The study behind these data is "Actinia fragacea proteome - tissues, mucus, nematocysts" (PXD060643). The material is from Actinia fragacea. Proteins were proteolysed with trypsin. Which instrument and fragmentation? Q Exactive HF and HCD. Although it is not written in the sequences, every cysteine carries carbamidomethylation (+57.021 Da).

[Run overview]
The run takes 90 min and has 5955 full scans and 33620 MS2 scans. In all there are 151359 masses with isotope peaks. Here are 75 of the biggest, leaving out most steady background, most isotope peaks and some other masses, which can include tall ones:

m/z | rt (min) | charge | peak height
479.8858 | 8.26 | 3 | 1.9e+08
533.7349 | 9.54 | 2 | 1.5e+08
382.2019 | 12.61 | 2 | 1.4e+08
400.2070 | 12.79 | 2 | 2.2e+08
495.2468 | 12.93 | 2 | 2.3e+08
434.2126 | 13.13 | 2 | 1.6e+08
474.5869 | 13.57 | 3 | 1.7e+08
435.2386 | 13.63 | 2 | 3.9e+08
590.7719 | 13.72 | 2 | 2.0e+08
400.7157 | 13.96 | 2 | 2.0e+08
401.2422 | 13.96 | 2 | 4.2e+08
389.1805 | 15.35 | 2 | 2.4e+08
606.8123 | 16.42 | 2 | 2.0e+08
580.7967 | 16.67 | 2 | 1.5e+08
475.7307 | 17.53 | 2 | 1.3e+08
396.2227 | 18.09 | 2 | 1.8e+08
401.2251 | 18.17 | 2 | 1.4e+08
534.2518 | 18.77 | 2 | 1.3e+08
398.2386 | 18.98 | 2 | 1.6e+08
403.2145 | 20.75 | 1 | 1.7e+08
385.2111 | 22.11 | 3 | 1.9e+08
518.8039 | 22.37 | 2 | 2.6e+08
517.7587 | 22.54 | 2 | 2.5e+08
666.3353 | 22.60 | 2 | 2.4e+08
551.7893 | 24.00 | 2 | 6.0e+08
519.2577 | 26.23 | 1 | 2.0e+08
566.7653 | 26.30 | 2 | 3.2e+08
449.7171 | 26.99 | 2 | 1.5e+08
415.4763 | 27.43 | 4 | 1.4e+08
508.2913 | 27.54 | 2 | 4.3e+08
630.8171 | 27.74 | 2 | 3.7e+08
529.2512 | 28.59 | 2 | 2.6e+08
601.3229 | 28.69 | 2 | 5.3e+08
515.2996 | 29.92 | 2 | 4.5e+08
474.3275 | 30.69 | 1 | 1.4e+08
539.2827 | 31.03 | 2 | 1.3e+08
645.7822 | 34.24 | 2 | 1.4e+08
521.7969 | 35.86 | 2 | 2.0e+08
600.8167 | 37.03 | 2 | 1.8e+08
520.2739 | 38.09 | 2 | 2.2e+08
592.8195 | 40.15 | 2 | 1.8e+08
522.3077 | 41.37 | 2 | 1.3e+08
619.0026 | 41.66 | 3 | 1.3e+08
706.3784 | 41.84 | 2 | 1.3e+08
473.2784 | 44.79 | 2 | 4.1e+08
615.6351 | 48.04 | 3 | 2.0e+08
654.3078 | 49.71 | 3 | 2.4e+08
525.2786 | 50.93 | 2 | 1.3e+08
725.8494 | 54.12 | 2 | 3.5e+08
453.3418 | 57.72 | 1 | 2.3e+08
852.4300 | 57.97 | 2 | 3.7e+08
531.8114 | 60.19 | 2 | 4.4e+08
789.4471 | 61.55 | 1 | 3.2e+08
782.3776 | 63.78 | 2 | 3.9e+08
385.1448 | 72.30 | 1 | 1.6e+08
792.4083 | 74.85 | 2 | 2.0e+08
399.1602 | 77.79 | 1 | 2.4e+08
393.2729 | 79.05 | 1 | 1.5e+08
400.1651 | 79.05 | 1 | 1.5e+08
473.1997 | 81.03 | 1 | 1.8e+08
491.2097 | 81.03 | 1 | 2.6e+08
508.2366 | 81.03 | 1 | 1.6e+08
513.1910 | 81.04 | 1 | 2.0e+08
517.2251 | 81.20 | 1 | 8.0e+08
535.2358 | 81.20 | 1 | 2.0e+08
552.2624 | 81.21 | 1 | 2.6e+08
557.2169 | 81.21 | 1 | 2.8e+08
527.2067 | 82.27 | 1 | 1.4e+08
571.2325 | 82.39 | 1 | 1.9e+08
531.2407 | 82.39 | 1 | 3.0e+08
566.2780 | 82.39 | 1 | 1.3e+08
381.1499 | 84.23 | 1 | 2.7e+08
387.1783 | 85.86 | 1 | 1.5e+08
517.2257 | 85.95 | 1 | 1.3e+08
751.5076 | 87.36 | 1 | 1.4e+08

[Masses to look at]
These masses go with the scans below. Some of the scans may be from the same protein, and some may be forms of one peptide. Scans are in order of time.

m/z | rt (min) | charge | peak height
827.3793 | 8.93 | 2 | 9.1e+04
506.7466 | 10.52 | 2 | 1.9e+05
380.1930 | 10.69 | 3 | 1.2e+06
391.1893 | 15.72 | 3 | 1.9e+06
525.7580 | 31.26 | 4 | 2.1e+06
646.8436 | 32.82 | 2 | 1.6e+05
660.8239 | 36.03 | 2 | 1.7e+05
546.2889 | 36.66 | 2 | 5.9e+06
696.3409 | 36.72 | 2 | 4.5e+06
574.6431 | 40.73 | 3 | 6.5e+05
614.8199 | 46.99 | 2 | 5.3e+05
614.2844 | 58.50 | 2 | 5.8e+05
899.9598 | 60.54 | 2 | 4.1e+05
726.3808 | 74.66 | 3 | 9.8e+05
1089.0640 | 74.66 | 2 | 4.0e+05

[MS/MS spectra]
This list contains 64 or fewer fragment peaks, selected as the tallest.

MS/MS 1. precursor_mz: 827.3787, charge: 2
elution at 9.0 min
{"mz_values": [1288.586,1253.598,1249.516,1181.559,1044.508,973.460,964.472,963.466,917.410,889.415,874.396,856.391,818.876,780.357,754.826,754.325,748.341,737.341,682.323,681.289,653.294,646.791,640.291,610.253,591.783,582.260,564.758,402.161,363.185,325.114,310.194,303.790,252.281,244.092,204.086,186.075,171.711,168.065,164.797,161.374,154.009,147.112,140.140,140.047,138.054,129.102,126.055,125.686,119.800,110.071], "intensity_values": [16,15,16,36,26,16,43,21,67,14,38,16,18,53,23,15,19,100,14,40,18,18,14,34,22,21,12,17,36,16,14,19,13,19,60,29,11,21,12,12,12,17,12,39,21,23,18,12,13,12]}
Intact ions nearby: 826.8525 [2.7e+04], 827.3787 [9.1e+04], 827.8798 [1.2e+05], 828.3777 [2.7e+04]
Best match: SADQAHAVHPNYSEK - 0.99
From: Aspartyl aminopeptidase (LOC116295452, A0A6P8HRV8, Actinia tenebrosa)
Fragment matches: 147.11 y1 +K, 363.19 y3 +SE, 640.29 y5 +NY, 737.34 y6 +P, 874.40 y7 +H, 973.46 y8 +V, 1044.51 y9 +A, 1181.56 y10 +H, 748.34 y13^2 +DQA, 402.16 b4, 610.25 b6 +AH, 681.29 b7 +A, 780.36 b8 +V, 917.41 b9 +H, 564.76 b11^2 +PN, 754.33 b14^2 +YSE, 129.10 y1-18, 856.39 y7-18, 682.32 y12-17^2, 582.26 a6, 653.29 a7, 889.42 a9, 244.09 internal DQ, 110.07 immonium H, 754.83 b14^2 M+1

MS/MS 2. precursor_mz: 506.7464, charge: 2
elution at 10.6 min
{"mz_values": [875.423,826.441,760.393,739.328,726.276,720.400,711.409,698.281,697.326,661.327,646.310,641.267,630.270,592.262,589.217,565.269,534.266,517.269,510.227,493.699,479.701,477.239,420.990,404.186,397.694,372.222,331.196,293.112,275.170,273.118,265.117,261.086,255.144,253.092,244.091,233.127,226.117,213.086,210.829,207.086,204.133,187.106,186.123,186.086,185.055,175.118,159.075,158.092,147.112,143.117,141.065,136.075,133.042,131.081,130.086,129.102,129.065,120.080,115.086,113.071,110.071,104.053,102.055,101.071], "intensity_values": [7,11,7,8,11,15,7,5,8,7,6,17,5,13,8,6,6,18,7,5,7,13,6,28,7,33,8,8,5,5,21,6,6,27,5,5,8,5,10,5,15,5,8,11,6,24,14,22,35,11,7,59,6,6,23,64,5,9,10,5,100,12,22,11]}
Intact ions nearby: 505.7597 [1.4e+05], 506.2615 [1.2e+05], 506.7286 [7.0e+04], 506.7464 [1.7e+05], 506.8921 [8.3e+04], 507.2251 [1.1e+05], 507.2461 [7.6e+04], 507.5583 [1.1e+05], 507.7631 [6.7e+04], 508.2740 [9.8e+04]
Best match: HDVTGMPAGK - 0.99
From: Splicing factor 3A subunit 1 (LOC116294800, A0A6P8HPL6, Actinia tenebrosa)
Fragment matches: 147.11 y1 +K, 204.13 y2 +G, 275.17 y3 +A, 372.22 y4 +P, 661.33 y7 +TGM, 760.39 y8 +V, 875.42 y9 +D, 253.09 b2 +HD, 510.23 b5 +VTG, 641.27 b6 +M, 129.10 y1-18, 130.09 y1-17, 186.12 y2-18, 187.11 y2-17, 226.12 internal PAG, 104.05 immonium M, 110.07 immonium H

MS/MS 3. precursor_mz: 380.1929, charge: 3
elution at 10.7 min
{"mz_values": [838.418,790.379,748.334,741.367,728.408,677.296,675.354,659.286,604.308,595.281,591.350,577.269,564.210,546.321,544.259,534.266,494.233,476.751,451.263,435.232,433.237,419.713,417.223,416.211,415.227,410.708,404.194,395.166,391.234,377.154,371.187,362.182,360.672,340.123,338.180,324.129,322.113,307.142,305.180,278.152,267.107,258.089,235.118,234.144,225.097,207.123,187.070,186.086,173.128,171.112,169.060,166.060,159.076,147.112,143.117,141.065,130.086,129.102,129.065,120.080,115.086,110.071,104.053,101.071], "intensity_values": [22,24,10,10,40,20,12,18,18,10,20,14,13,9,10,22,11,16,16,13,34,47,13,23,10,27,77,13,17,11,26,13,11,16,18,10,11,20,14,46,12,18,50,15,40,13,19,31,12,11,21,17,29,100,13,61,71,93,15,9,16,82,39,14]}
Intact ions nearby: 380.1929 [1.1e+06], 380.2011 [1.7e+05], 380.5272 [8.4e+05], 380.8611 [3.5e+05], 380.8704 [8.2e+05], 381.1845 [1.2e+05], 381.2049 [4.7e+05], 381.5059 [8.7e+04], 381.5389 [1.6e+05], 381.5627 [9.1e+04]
Best match: ADSHHSLLMK - 0.99
From: Aspartyl aminopeptidase (LOC116295452, A0A6P8HRV8, Actinia tenebrosa)
Fragment matches: 147.11 y1 +K, 278.15 y2 +M, 391.23 y3 +L, 591.35 y5 +SL, 728.41 y6 +H, 433.24 y7^2 +H, 476.75 y8^2 +S, 534.27 y9^2 +D, 187.07 b2 +AD, 748.33 b7, 129.10 y1-18, 130.09 y1-17, 169.06 b2-18, 159.08 a2, 322.11 internal DSH-18, 338.18 internal HSL, 340.12 internal DSH, 451.26 internal HSLL, 104.05 immonium M, 110.07 immonium H
Probable co-eluting peptide: EHGAVTLQASK (3+, m/z 380.87): 234.14 y2, 267.11 b2, 305.18 y3, 324.13 b3, 395.17 b4, 494.23 b5, 546.32 y5, 595.28 b6

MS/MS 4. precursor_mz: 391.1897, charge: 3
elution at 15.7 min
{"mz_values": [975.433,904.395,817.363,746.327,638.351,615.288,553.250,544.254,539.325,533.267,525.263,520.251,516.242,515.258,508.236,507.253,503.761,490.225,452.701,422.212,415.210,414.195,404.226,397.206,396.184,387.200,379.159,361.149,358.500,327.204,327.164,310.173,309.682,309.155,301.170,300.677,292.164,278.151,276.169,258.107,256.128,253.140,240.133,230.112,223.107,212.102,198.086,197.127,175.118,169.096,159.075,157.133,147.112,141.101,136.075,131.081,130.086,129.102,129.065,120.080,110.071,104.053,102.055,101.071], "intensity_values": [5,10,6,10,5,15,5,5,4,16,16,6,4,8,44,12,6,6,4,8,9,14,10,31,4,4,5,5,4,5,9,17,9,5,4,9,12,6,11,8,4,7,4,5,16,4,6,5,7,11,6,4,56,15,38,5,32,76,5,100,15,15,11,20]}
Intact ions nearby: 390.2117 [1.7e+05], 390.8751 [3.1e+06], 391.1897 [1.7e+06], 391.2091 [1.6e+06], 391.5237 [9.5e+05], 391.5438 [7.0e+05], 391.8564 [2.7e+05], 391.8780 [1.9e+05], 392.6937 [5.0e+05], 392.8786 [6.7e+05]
Best match: VPASAMAEHMK - 0.99
From: Splicing factor 3A subunit 1 (LOC116294800, A0A6P8HPL6, Actinia tenebrosa)
Fragment matches: 147.11 y1 +K, 278.15 y2 +M, 415.21 y3 +H, 544.25 y4 +E, 615.29 y5 +A, 746.33 y6 +M, 817.36 y7 +A, 904.40 y8 +S, 452.70 y8^2, 975.43 y9 +A, 197.13 b2 +VP, 129.10 y1-18, 130.09 y1-17, 212.10 internal ASA-18, 230.11 internal ASA, 256.13 internal PAS, 327.16 internal PASA, 361.15 internal ASAM, 102.06 immonium E, 104.05 immonium M, 110.07 immonium H
Probable co-eluting peptide: FKQELQSYK (3+, m/z 390.88): 276.17 b2, 310.17 y2, 397.21 y3, 404.23 b3, 525.26 y4, 533.27 b4, 638.35 y5

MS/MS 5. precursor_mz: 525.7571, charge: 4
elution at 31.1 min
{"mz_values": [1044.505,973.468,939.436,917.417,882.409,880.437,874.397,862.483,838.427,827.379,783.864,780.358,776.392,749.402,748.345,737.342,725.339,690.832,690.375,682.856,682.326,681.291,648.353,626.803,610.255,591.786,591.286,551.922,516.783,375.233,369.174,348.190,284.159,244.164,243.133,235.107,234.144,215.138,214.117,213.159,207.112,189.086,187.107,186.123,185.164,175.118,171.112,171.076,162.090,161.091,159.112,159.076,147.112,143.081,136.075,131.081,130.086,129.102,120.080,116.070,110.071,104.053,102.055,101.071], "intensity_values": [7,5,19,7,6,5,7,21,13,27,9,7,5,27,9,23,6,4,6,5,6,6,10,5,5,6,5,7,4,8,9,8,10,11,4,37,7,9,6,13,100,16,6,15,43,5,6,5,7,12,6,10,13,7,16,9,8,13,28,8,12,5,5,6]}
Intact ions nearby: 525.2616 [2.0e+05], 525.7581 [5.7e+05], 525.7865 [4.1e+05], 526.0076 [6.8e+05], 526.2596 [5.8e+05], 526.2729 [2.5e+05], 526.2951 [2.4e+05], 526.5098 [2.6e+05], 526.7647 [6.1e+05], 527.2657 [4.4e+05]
Relative to scan 1, this peptide measures about 446.26 Da heavier. Shared peaks include that scan's y1, y6, y7, y8, y9 and y13^2.
Best match: SFLVSADQAHAVHPNYSEK - 0.99
From: Aspartyl aminopeptidase (LOC116295452, A0A6P8HRV8, Actinia tenebrosa)
Fragment matches: 147.11 y1 +K, 737.34 y6, 369.17 y6^2, 874.40 y7 +H, 973.47 y8 +V, 1044.51 y9 +A, 591.29 y10^2 +H, 626.80 y11^2 +A, 690.83 y12^2 +Q, 748.35 y13^2 +D, 783.86 y14^2 +A, 827.38 y15^2 +S, 551.92 y15^3, 235.11 b2 +SF, 348.19 b3 +L, 129.10 y1-18, 130.09 y1-17, 207.11 a2, 131.08 internal SA-28, 159.08 internal SA, 159.11 internal VS-28, 171.11 internal AV, 185.16 internal LV-28, 187.11 internal VS, 213.16 internal LV, 101.07 immonium Q, 102.06 immonium E, 110.07 immonium H, 120.08 immonium F, 136.08 immonium Y, 591.79 y10^2 M+1

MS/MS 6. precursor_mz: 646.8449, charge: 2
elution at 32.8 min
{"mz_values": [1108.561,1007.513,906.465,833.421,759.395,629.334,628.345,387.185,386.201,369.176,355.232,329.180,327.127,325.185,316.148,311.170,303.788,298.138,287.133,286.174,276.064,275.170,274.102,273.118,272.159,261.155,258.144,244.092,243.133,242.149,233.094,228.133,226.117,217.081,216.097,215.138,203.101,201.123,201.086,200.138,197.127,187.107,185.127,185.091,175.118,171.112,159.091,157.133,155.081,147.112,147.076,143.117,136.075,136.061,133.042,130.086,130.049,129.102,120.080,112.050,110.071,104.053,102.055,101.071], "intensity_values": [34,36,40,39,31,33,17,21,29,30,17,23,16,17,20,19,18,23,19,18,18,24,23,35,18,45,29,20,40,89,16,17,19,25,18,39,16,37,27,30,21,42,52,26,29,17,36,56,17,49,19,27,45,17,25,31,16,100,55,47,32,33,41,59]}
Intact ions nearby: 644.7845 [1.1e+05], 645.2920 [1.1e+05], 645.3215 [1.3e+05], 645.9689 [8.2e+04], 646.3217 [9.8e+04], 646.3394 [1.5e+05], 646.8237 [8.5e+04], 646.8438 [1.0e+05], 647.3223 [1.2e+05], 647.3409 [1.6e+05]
Best match: LATTFQEQLNK - 0.99
From: Aspartyl aminopeptidase (LOC116295452, A0A6P8HRV8, Actinia tenebrosa)
Fragment matches: 147.11 y1 +K, 261.16 y2 +N, 759.40 y6, 906.47 y7 +F, 1007.51 y8 +T, 1108.56 y9 +T, 185.13 b2 +LA, 286.17 b3 +T, 129.10 y1-18, 130.09 y1-17, 157.13 a2, 101.07 immonium Q, 102.06 immonium E, 120.08 immonium F

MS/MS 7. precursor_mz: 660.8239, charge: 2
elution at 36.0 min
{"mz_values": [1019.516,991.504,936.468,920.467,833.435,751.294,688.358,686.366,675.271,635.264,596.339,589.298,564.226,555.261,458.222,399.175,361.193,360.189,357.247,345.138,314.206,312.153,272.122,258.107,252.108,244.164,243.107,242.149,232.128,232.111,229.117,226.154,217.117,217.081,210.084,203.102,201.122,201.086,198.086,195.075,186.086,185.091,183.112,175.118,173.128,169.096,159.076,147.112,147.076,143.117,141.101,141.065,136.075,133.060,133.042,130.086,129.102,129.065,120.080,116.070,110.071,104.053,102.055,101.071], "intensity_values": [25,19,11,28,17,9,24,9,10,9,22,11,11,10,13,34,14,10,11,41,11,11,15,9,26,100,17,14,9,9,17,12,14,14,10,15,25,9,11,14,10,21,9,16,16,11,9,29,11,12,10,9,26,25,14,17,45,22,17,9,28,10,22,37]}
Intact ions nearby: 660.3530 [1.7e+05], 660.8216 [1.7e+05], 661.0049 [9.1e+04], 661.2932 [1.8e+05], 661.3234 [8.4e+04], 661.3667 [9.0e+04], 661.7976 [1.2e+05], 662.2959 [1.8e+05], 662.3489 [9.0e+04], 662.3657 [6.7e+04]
Best match: AGGGSASFEEAIPK - 0.99
From: Aspartyl aminopeptidase (LOC116295452, A0A6P8HRV8, Actinia tenebrosa)
Fragment matches: 147.11 y1 +K, 244.16 y2 +P, 357.25 y3 +I, 686.37 y6 +EEA, 833.44 y7 +F, 920.47 y8 +S, 991.50 y9 +A, 129.07 b2 +AG, 186.09 b3 +G, 243.11 b4 +G, 129.10 y1-18, 130.09 y1-17, 226.15 y2-18, 101.07 a2, 102.06 immonium E, 120.08 immonium F

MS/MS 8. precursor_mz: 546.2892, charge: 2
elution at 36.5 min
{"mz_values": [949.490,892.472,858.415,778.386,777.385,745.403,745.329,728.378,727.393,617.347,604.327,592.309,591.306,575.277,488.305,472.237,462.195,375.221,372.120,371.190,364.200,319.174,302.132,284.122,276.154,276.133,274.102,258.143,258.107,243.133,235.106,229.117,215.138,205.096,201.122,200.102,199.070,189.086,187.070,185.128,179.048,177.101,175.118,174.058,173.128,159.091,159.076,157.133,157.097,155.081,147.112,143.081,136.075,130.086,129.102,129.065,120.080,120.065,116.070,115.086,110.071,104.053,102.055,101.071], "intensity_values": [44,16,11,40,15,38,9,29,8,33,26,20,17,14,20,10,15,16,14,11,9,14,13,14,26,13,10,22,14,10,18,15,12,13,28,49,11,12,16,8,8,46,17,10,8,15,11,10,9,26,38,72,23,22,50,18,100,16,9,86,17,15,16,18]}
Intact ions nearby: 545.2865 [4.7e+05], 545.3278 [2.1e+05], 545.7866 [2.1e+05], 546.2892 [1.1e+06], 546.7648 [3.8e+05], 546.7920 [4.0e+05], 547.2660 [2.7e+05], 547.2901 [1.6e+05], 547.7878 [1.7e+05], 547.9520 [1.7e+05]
Best match: AAGFQELVEK - 0.99
From: Aspartyl aminopeptidase (LOC116295452, A0A6P8HRV8, Actinia tenebrosa)
Fragment matches: 147.11 y1 +K, 276.15 y2 +E, 375.22 y3 +V, 488.31 y4 +L, 617.35 y5 +E, 745.40 y6 +Q, 892.47 y7 +F, 949.49 y8 +G, 143.08 b2 +AA, 200.10 b3 +G, 129.10 y1-18, 130.09 y1-17, 258.14 y2-18, 727.39 y6-18, 728.38 y6-17, 364.20 y6-18^2, 115.09 a2, 129.07 internal AG, 177.10 internal GF-28, 201.12 internal VE-28, 205.10 internal GF, 215.14 internal EL-28, 229.12 internal VE, 243.13 internal EL, 258.11 internal QE, 276.13 internal FQ, 371.19 internal QEL, 462.20 internal GFQE, 101.07 immonium Q, 102.06 immonium E, 120.08 immonium F

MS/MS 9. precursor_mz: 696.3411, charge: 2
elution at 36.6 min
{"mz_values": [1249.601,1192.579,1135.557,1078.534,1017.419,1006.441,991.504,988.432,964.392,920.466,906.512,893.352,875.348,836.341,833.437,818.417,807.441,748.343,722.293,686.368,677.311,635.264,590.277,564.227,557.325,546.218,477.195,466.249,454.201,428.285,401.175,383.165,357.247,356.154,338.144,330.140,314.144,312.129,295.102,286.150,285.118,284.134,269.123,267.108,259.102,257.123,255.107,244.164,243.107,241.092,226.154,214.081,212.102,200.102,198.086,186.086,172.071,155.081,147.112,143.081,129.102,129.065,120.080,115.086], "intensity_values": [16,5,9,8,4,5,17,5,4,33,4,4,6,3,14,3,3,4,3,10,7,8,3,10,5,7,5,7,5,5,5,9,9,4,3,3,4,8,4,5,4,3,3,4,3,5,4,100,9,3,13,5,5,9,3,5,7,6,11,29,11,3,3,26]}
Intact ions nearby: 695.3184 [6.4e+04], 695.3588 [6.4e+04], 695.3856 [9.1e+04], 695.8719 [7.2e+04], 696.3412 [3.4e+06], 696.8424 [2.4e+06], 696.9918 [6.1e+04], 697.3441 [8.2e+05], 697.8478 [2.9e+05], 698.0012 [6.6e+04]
Relative to scan 7, this peptide measures about 71.03 Da heavier. Shared peaks include scan 7's y1, y2, y3, y6, y7, y8 and y9. Moved by the same mass: that scan's b2 to 200.10 (b3 here), b3 to 257.12 (b4 here), b4 to 314.14 (b5 here).
Best match: AAGGGSASFEEAIPK - 0.99
From: Aspartyl aminopeptidase (LOC116295452, A0A6P8HRV8, Actinia tenebrosa)
Fragment matches: 147.11 y1 +K, 244.16 y2 +P, 357.25 y3 +I, 428.29 y4 +A, 557.33 y5 +E, 686.37 y6 +E, 833.44 y7 +F, 920.47 y8 +S, 991.50 y9 +A, 1078.53 y10 +S, 1135.56 y11 +G, 1192.58 y12 +G, 1249.60 y13 +G, 143.08 b2 +AA, 200.10 b3 +G, 257.12 b4 +G, 314.14 b5 +G, 401.18 b6 +S, 964.39 b11, 129.10 y1-18, 226.15 y2-18, 383.17 b6-18, 454.20 b7-18, 1017.42 b12-18, 115.09 a2, 286.15 a5, 129.07 internal AG, 172.07 internal GGG, 186.09 internal AGG, 243.11 internal AGGG, 259.10 internal GGGS, 477.20 internal FEEA, 120.08 immonium F

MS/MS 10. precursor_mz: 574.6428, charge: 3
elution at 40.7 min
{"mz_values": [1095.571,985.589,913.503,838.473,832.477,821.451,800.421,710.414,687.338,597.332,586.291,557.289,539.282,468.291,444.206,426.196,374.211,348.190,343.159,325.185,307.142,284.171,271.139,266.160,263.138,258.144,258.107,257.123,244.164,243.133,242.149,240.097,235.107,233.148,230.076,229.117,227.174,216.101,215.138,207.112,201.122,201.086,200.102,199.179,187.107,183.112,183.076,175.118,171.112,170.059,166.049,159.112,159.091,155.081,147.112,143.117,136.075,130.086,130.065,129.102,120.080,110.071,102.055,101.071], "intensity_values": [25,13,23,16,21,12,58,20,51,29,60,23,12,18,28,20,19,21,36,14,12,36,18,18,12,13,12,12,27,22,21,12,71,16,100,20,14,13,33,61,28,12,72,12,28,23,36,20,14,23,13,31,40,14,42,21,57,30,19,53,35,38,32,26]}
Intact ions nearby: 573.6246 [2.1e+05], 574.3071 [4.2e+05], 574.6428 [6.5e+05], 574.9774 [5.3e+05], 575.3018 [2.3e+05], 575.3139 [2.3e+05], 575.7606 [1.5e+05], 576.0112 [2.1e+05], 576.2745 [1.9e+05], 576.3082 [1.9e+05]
Best match: AQAGISVEQQIEAIHK - 0.99
From: Splicing factor 3A subunit 1 (LOC116294800, A0A6P8HPL6, Actinia tenebrosa)
Fragment matches: 147.11 y1 +K, 284.17 y2 +H, 468.29 y4 +AI, 597.33 y5 +E, 710.41 y6 +I, 838.47 y7 +Q, 1095.57 y9 +EQ, 200.10 b2 +AQ, 271.14 b3 +A, 129.10 y1-18, 130.09 y1-17, 266.16 y2-18, 821.45 y7-17, 539.28 y9-18^2, 183.08 b2-17, 242.15 internal AGI, 257.12 internal QAG, 258.14 internal GIS, 444.21 internal SVEQ, 101.07 immonium Q, 102.06 immonium E, 110.07 immonium H

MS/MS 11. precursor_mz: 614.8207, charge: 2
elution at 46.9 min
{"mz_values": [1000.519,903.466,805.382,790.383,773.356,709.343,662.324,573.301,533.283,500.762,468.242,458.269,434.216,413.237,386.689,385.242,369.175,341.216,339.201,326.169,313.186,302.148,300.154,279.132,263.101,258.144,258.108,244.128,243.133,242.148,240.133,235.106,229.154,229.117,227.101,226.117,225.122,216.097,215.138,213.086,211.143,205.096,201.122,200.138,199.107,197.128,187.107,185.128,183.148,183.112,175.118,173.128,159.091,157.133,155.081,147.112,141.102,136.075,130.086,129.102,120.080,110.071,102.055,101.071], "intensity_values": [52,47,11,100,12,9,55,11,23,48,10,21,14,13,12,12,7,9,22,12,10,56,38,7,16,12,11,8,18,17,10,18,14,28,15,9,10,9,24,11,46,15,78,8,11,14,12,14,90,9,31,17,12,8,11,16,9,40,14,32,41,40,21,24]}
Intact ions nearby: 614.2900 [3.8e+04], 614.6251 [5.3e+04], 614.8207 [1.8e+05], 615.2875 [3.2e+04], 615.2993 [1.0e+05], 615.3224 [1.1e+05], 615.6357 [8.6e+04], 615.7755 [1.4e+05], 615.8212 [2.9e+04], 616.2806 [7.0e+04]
Best match: DIPLQEVCVR - 0.99
From: Aspartyl aminopeptidase (LOC116295452, A0A6P8HRV8, Actinia tenebrosa)
Fragment matches: 175.12 y1 +R, 434.22 y3 +CV, 533.28 y4 +V, 662.32 y5 +E, 790.38 y6 +Q, 903.47 y7 +L, 1000.52 y8 +P, 500.76 y8^2, 229.12 b2 +DI, 326.17 b3 +P, 773.36 y6-17, 386.69 y6-18^2, 201.12 a2, 339.20 internal PLQ, 468.24 internal PLQE, 101.07 immonium Q, 102.06 immonium E

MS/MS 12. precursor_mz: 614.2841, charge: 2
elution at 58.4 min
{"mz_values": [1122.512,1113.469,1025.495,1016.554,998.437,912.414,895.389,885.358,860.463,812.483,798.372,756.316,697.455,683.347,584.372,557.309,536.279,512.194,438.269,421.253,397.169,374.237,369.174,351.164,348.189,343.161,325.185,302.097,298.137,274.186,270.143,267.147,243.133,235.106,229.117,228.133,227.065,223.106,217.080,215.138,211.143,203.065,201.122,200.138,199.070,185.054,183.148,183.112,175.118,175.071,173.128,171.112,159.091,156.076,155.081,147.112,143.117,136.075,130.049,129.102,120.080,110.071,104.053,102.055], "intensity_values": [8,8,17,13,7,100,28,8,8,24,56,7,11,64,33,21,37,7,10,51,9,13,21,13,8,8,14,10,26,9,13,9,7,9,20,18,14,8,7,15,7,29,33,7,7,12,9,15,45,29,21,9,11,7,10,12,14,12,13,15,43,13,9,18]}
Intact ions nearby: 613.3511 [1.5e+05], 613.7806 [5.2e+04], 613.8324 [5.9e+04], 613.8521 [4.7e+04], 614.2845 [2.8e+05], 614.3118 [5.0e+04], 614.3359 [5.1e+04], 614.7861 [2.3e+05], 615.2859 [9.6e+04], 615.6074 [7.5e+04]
Best match: no peptide assigned

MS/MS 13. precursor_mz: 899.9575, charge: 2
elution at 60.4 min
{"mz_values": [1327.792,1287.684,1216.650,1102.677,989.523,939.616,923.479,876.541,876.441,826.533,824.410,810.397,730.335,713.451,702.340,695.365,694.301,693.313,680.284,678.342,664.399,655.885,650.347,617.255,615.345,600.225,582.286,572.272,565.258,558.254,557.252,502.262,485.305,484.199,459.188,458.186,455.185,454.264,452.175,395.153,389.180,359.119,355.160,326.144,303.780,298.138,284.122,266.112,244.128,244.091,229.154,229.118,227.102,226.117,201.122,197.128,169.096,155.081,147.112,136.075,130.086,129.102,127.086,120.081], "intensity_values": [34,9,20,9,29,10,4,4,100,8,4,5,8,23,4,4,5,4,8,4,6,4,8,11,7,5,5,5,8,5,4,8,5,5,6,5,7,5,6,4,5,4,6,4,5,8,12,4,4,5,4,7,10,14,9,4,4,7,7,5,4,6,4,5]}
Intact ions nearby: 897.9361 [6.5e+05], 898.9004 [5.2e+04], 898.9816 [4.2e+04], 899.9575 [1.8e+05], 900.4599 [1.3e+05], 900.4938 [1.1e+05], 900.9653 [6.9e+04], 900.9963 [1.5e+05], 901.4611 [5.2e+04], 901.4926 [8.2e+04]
Best match: VEGPEANLIPENEFIK - 0.90
From: Splicing factor 3A subunit 1 (LOC116294800, A0A6P8HPL6, Actinia tenebrosa)
Fragment matches: 147.11 y1 +K, 650.35 y5, 876.44 y7 +PE, 989.52 y8 +I, 1216.65 y10 +NL, 1287.68 y11 +A, 229.12 b2 +VE, 810.40 b8, 923.48 b9 +I, 129.10 y1-18, 130.09 y1-17, 565.26 b6-18, 680.28 b7-17, 201.12 a2, 266.11 internal EGP-18, 284.12 internal EGP, 298.14 internal PEA, 355.16 internal GPEA, 617.26 internal PENEF, 730.34 internal PENEFI, 120.08 immonium F

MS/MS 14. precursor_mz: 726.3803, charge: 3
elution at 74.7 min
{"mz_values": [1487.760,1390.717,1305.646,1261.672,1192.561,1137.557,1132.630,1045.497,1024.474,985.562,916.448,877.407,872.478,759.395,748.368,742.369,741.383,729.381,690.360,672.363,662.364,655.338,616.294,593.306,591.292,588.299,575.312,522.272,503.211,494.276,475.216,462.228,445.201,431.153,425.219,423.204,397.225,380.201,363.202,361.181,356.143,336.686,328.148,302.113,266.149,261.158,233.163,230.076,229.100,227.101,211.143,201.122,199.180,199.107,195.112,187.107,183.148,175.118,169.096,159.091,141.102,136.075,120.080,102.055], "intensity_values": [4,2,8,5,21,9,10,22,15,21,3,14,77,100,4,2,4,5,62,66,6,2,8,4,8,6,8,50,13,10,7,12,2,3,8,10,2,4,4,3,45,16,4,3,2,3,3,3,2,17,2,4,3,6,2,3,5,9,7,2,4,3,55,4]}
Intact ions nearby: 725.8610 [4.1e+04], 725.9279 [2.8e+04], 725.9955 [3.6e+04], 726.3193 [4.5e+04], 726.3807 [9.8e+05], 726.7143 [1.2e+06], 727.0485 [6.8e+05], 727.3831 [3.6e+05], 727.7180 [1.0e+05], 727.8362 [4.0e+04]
Best match: PAPPPMVPEEFLISPITGER - 0.99
From: Splicing factor 3A subunit 1 (LOC116294800, A0A6P8HPL6, Actinia tenebrosa)
Fragment matches: 175.12 y1 +R, 361.18 y3 +GE, 462.23 y4 +T, 575.31 y5 +I, 672.36 y6 +P, 336.69 y6^2, 759.40 y7 +S, 380.20 y7^2, 872.48 y8 +I, 985.56 y9 +L, 1132.63 y10 +F, 1261.67 y11 +E, 1390.72 y12 +E, 1487.76 y13 +P, 169.10 b2 +PA, 266.15 b3 +P, 363.20 b4 +P, 591.29 b6 +PM, 690.36 b7 +V, 916.45 b9 +PE, 1045.50 b10 +E, 1192.56 b11 +F, 1305.65 b12 +L, 445.20 y4-17, 655.34 y6-17, 741.38 y7-18, 742.37 y7-17, 141.10 a2, 662.36 a7, 183.15 internal PI-28, 195.11 internal PP, 199.11 internal PE-28, 201.12 internal IS, 211.14 internal PI, 227.10 internal PE, 229.10 internal PM, 233.16 internal FL-28, 261.16 internal FL, 356.14 internal PEE, 423.20 internal PPPM, 425.22 internal PPMV, 503.21 internal PEEF, 522.27 internal PPPMV, 616.29 internal PEEFL, 729.38 internal PEEFLI, 102.06 immonium E, 120.08 immonium F

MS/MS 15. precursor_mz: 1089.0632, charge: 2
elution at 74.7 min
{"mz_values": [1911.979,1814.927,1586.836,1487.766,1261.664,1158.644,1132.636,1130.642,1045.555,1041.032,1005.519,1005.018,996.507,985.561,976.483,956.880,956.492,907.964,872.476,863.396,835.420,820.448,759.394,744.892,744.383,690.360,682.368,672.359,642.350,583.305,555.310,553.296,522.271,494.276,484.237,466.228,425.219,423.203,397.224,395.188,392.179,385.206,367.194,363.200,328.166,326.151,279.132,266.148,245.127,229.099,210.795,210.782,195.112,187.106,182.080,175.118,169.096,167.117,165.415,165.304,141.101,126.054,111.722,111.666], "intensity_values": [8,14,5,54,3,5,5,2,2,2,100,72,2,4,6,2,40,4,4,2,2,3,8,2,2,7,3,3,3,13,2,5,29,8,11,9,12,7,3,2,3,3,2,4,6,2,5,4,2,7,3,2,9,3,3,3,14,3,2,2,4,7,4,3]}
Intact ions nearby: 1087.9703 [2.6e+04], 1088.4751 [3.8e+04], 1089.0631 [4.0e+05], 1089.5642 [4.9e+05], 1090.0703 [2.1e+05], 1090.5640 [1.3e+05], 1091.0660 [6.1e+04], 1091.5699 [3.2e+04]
Same neutral mass as scan 14, at another charge and at about the same time. Recurring here: that scan's y1, y6, y7, y8, y9, y10, y11 and y13.
Best match: PAPPPMVPEEFLISPITGER - 0.99
From: Splicing factor 3A subunit 1 (LOC116294800, A0A6P8HPL6, Actinia tenebrosa)
Fragment matches: 175.12 y1 +R, 672.36 y6, 759.39 y7 +S, 872.48 y8 +I, 985.56 y9 +L, 1132.64 y10 +F, 1261.66 y11 +E, 1487.77 y13 +PE, 744.38 y13^2, 1586.84 y14 +V, 1814.93 y16 +PM, 907.96 y16^2, 1911.98 y17 +P, 956.49 y17^2, 1005.02 y18^2 +P, 169.10 b2 +PA, 266.15 b3 +P, 363.20 b4 +P, 690.36 b7 +PMV, 996.51 y18-17^2, 141.10 a2, 167.12 internal PP-28, 195.11 internal PP, 229.10 internal PM, 326.15 internal PPM, 328.17 internal PMV, 423.20 internal PPPM, 425.22 internal PPMV, 522.27 internal PPPMV, 1005.52 y18^2 M+1

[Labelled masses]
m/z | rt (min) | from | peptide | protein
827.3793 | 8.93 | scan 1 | SADQAHAVHPNYSEK | Aspartyl aminopeptidase (A0A6P8HRV8)
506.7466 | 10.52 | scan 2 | HDVTGMPAGK | Splicing factor 3A subunit 1 (A0A6P8HPL6)
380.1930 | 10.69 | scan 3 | ADSHHSLLMK | Aspartyl aminopeptidase (A0A6P8HRV8)
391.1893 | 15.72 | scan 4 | VPASAMAEHMK | Splicing factor 3A subunit 1 (A0A6P8HPL6)
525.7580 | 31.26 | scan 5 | SFLVSADQAHAVHPNYSEK | Aspartyl aminopeptidase (A0A6P8HRV8)
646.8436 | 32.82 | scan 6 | LATTFQEQLNK | Aspartyl aminopeptidase (A0A6P8HRV8)
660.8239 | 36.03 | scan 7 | AGGGSASFEEAIPK | Aspartyl aminopeptidase (A0A6P8HRV8)
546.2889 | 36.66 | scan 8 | AAGFQELVEK | Aspartyl aminopeptidase (A0A6P8HRV8)
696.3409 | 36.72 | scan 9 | AAGGGSASFEEAIPK | Aspartyl aminopeptidase (A0A6P8HRV8)
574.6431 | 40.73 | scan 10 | AQAGISVEQQIEAIHK | Splicing factor 3A subunit 1 (A0A6P8HPL6)
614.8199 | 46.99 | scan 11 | DIPLQEVCVR | Aspartyl aminopeptidase (A0A6P8HRV8)
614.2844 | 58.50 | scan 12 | unlabelled | -
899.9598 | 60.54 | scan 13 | VEGPEANLIPENEFIK | Splicing factor 3A subunit 1 (A0A6P8HPL6)
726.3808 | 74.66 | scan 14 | PAPPPMVPEEFLISPITGER | Splicing factor 3A subunit 1 (A0A6P8HPL6)
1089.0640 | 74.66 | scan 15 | PAPPPMVPEEFLISPITGER | Splicing factor 3A subunit 1 (A0A6P8HPL6)

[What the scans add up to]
- Scans 1, 3, 5, 6, 7, 8, 9 and 11: 8 peptides of Aspartyl aminopeptidase (LOC116295452, A0A6P8HRV8, Actinia tenebrosa). These scans cover residues 41-50, 186-196, 217-226, 329-362 and 403-412 of its 479 residues.
- Scans 2, 4, 10, 13, 14 and 15: 5 peptides of Splicing factor 3A subunit 1 (LOC116294800, A0A6P8HPL6, Actinia tenebrosa). These scans cover residues 374-404, 491-506, 645-660 and 706-715 of its 754 residues.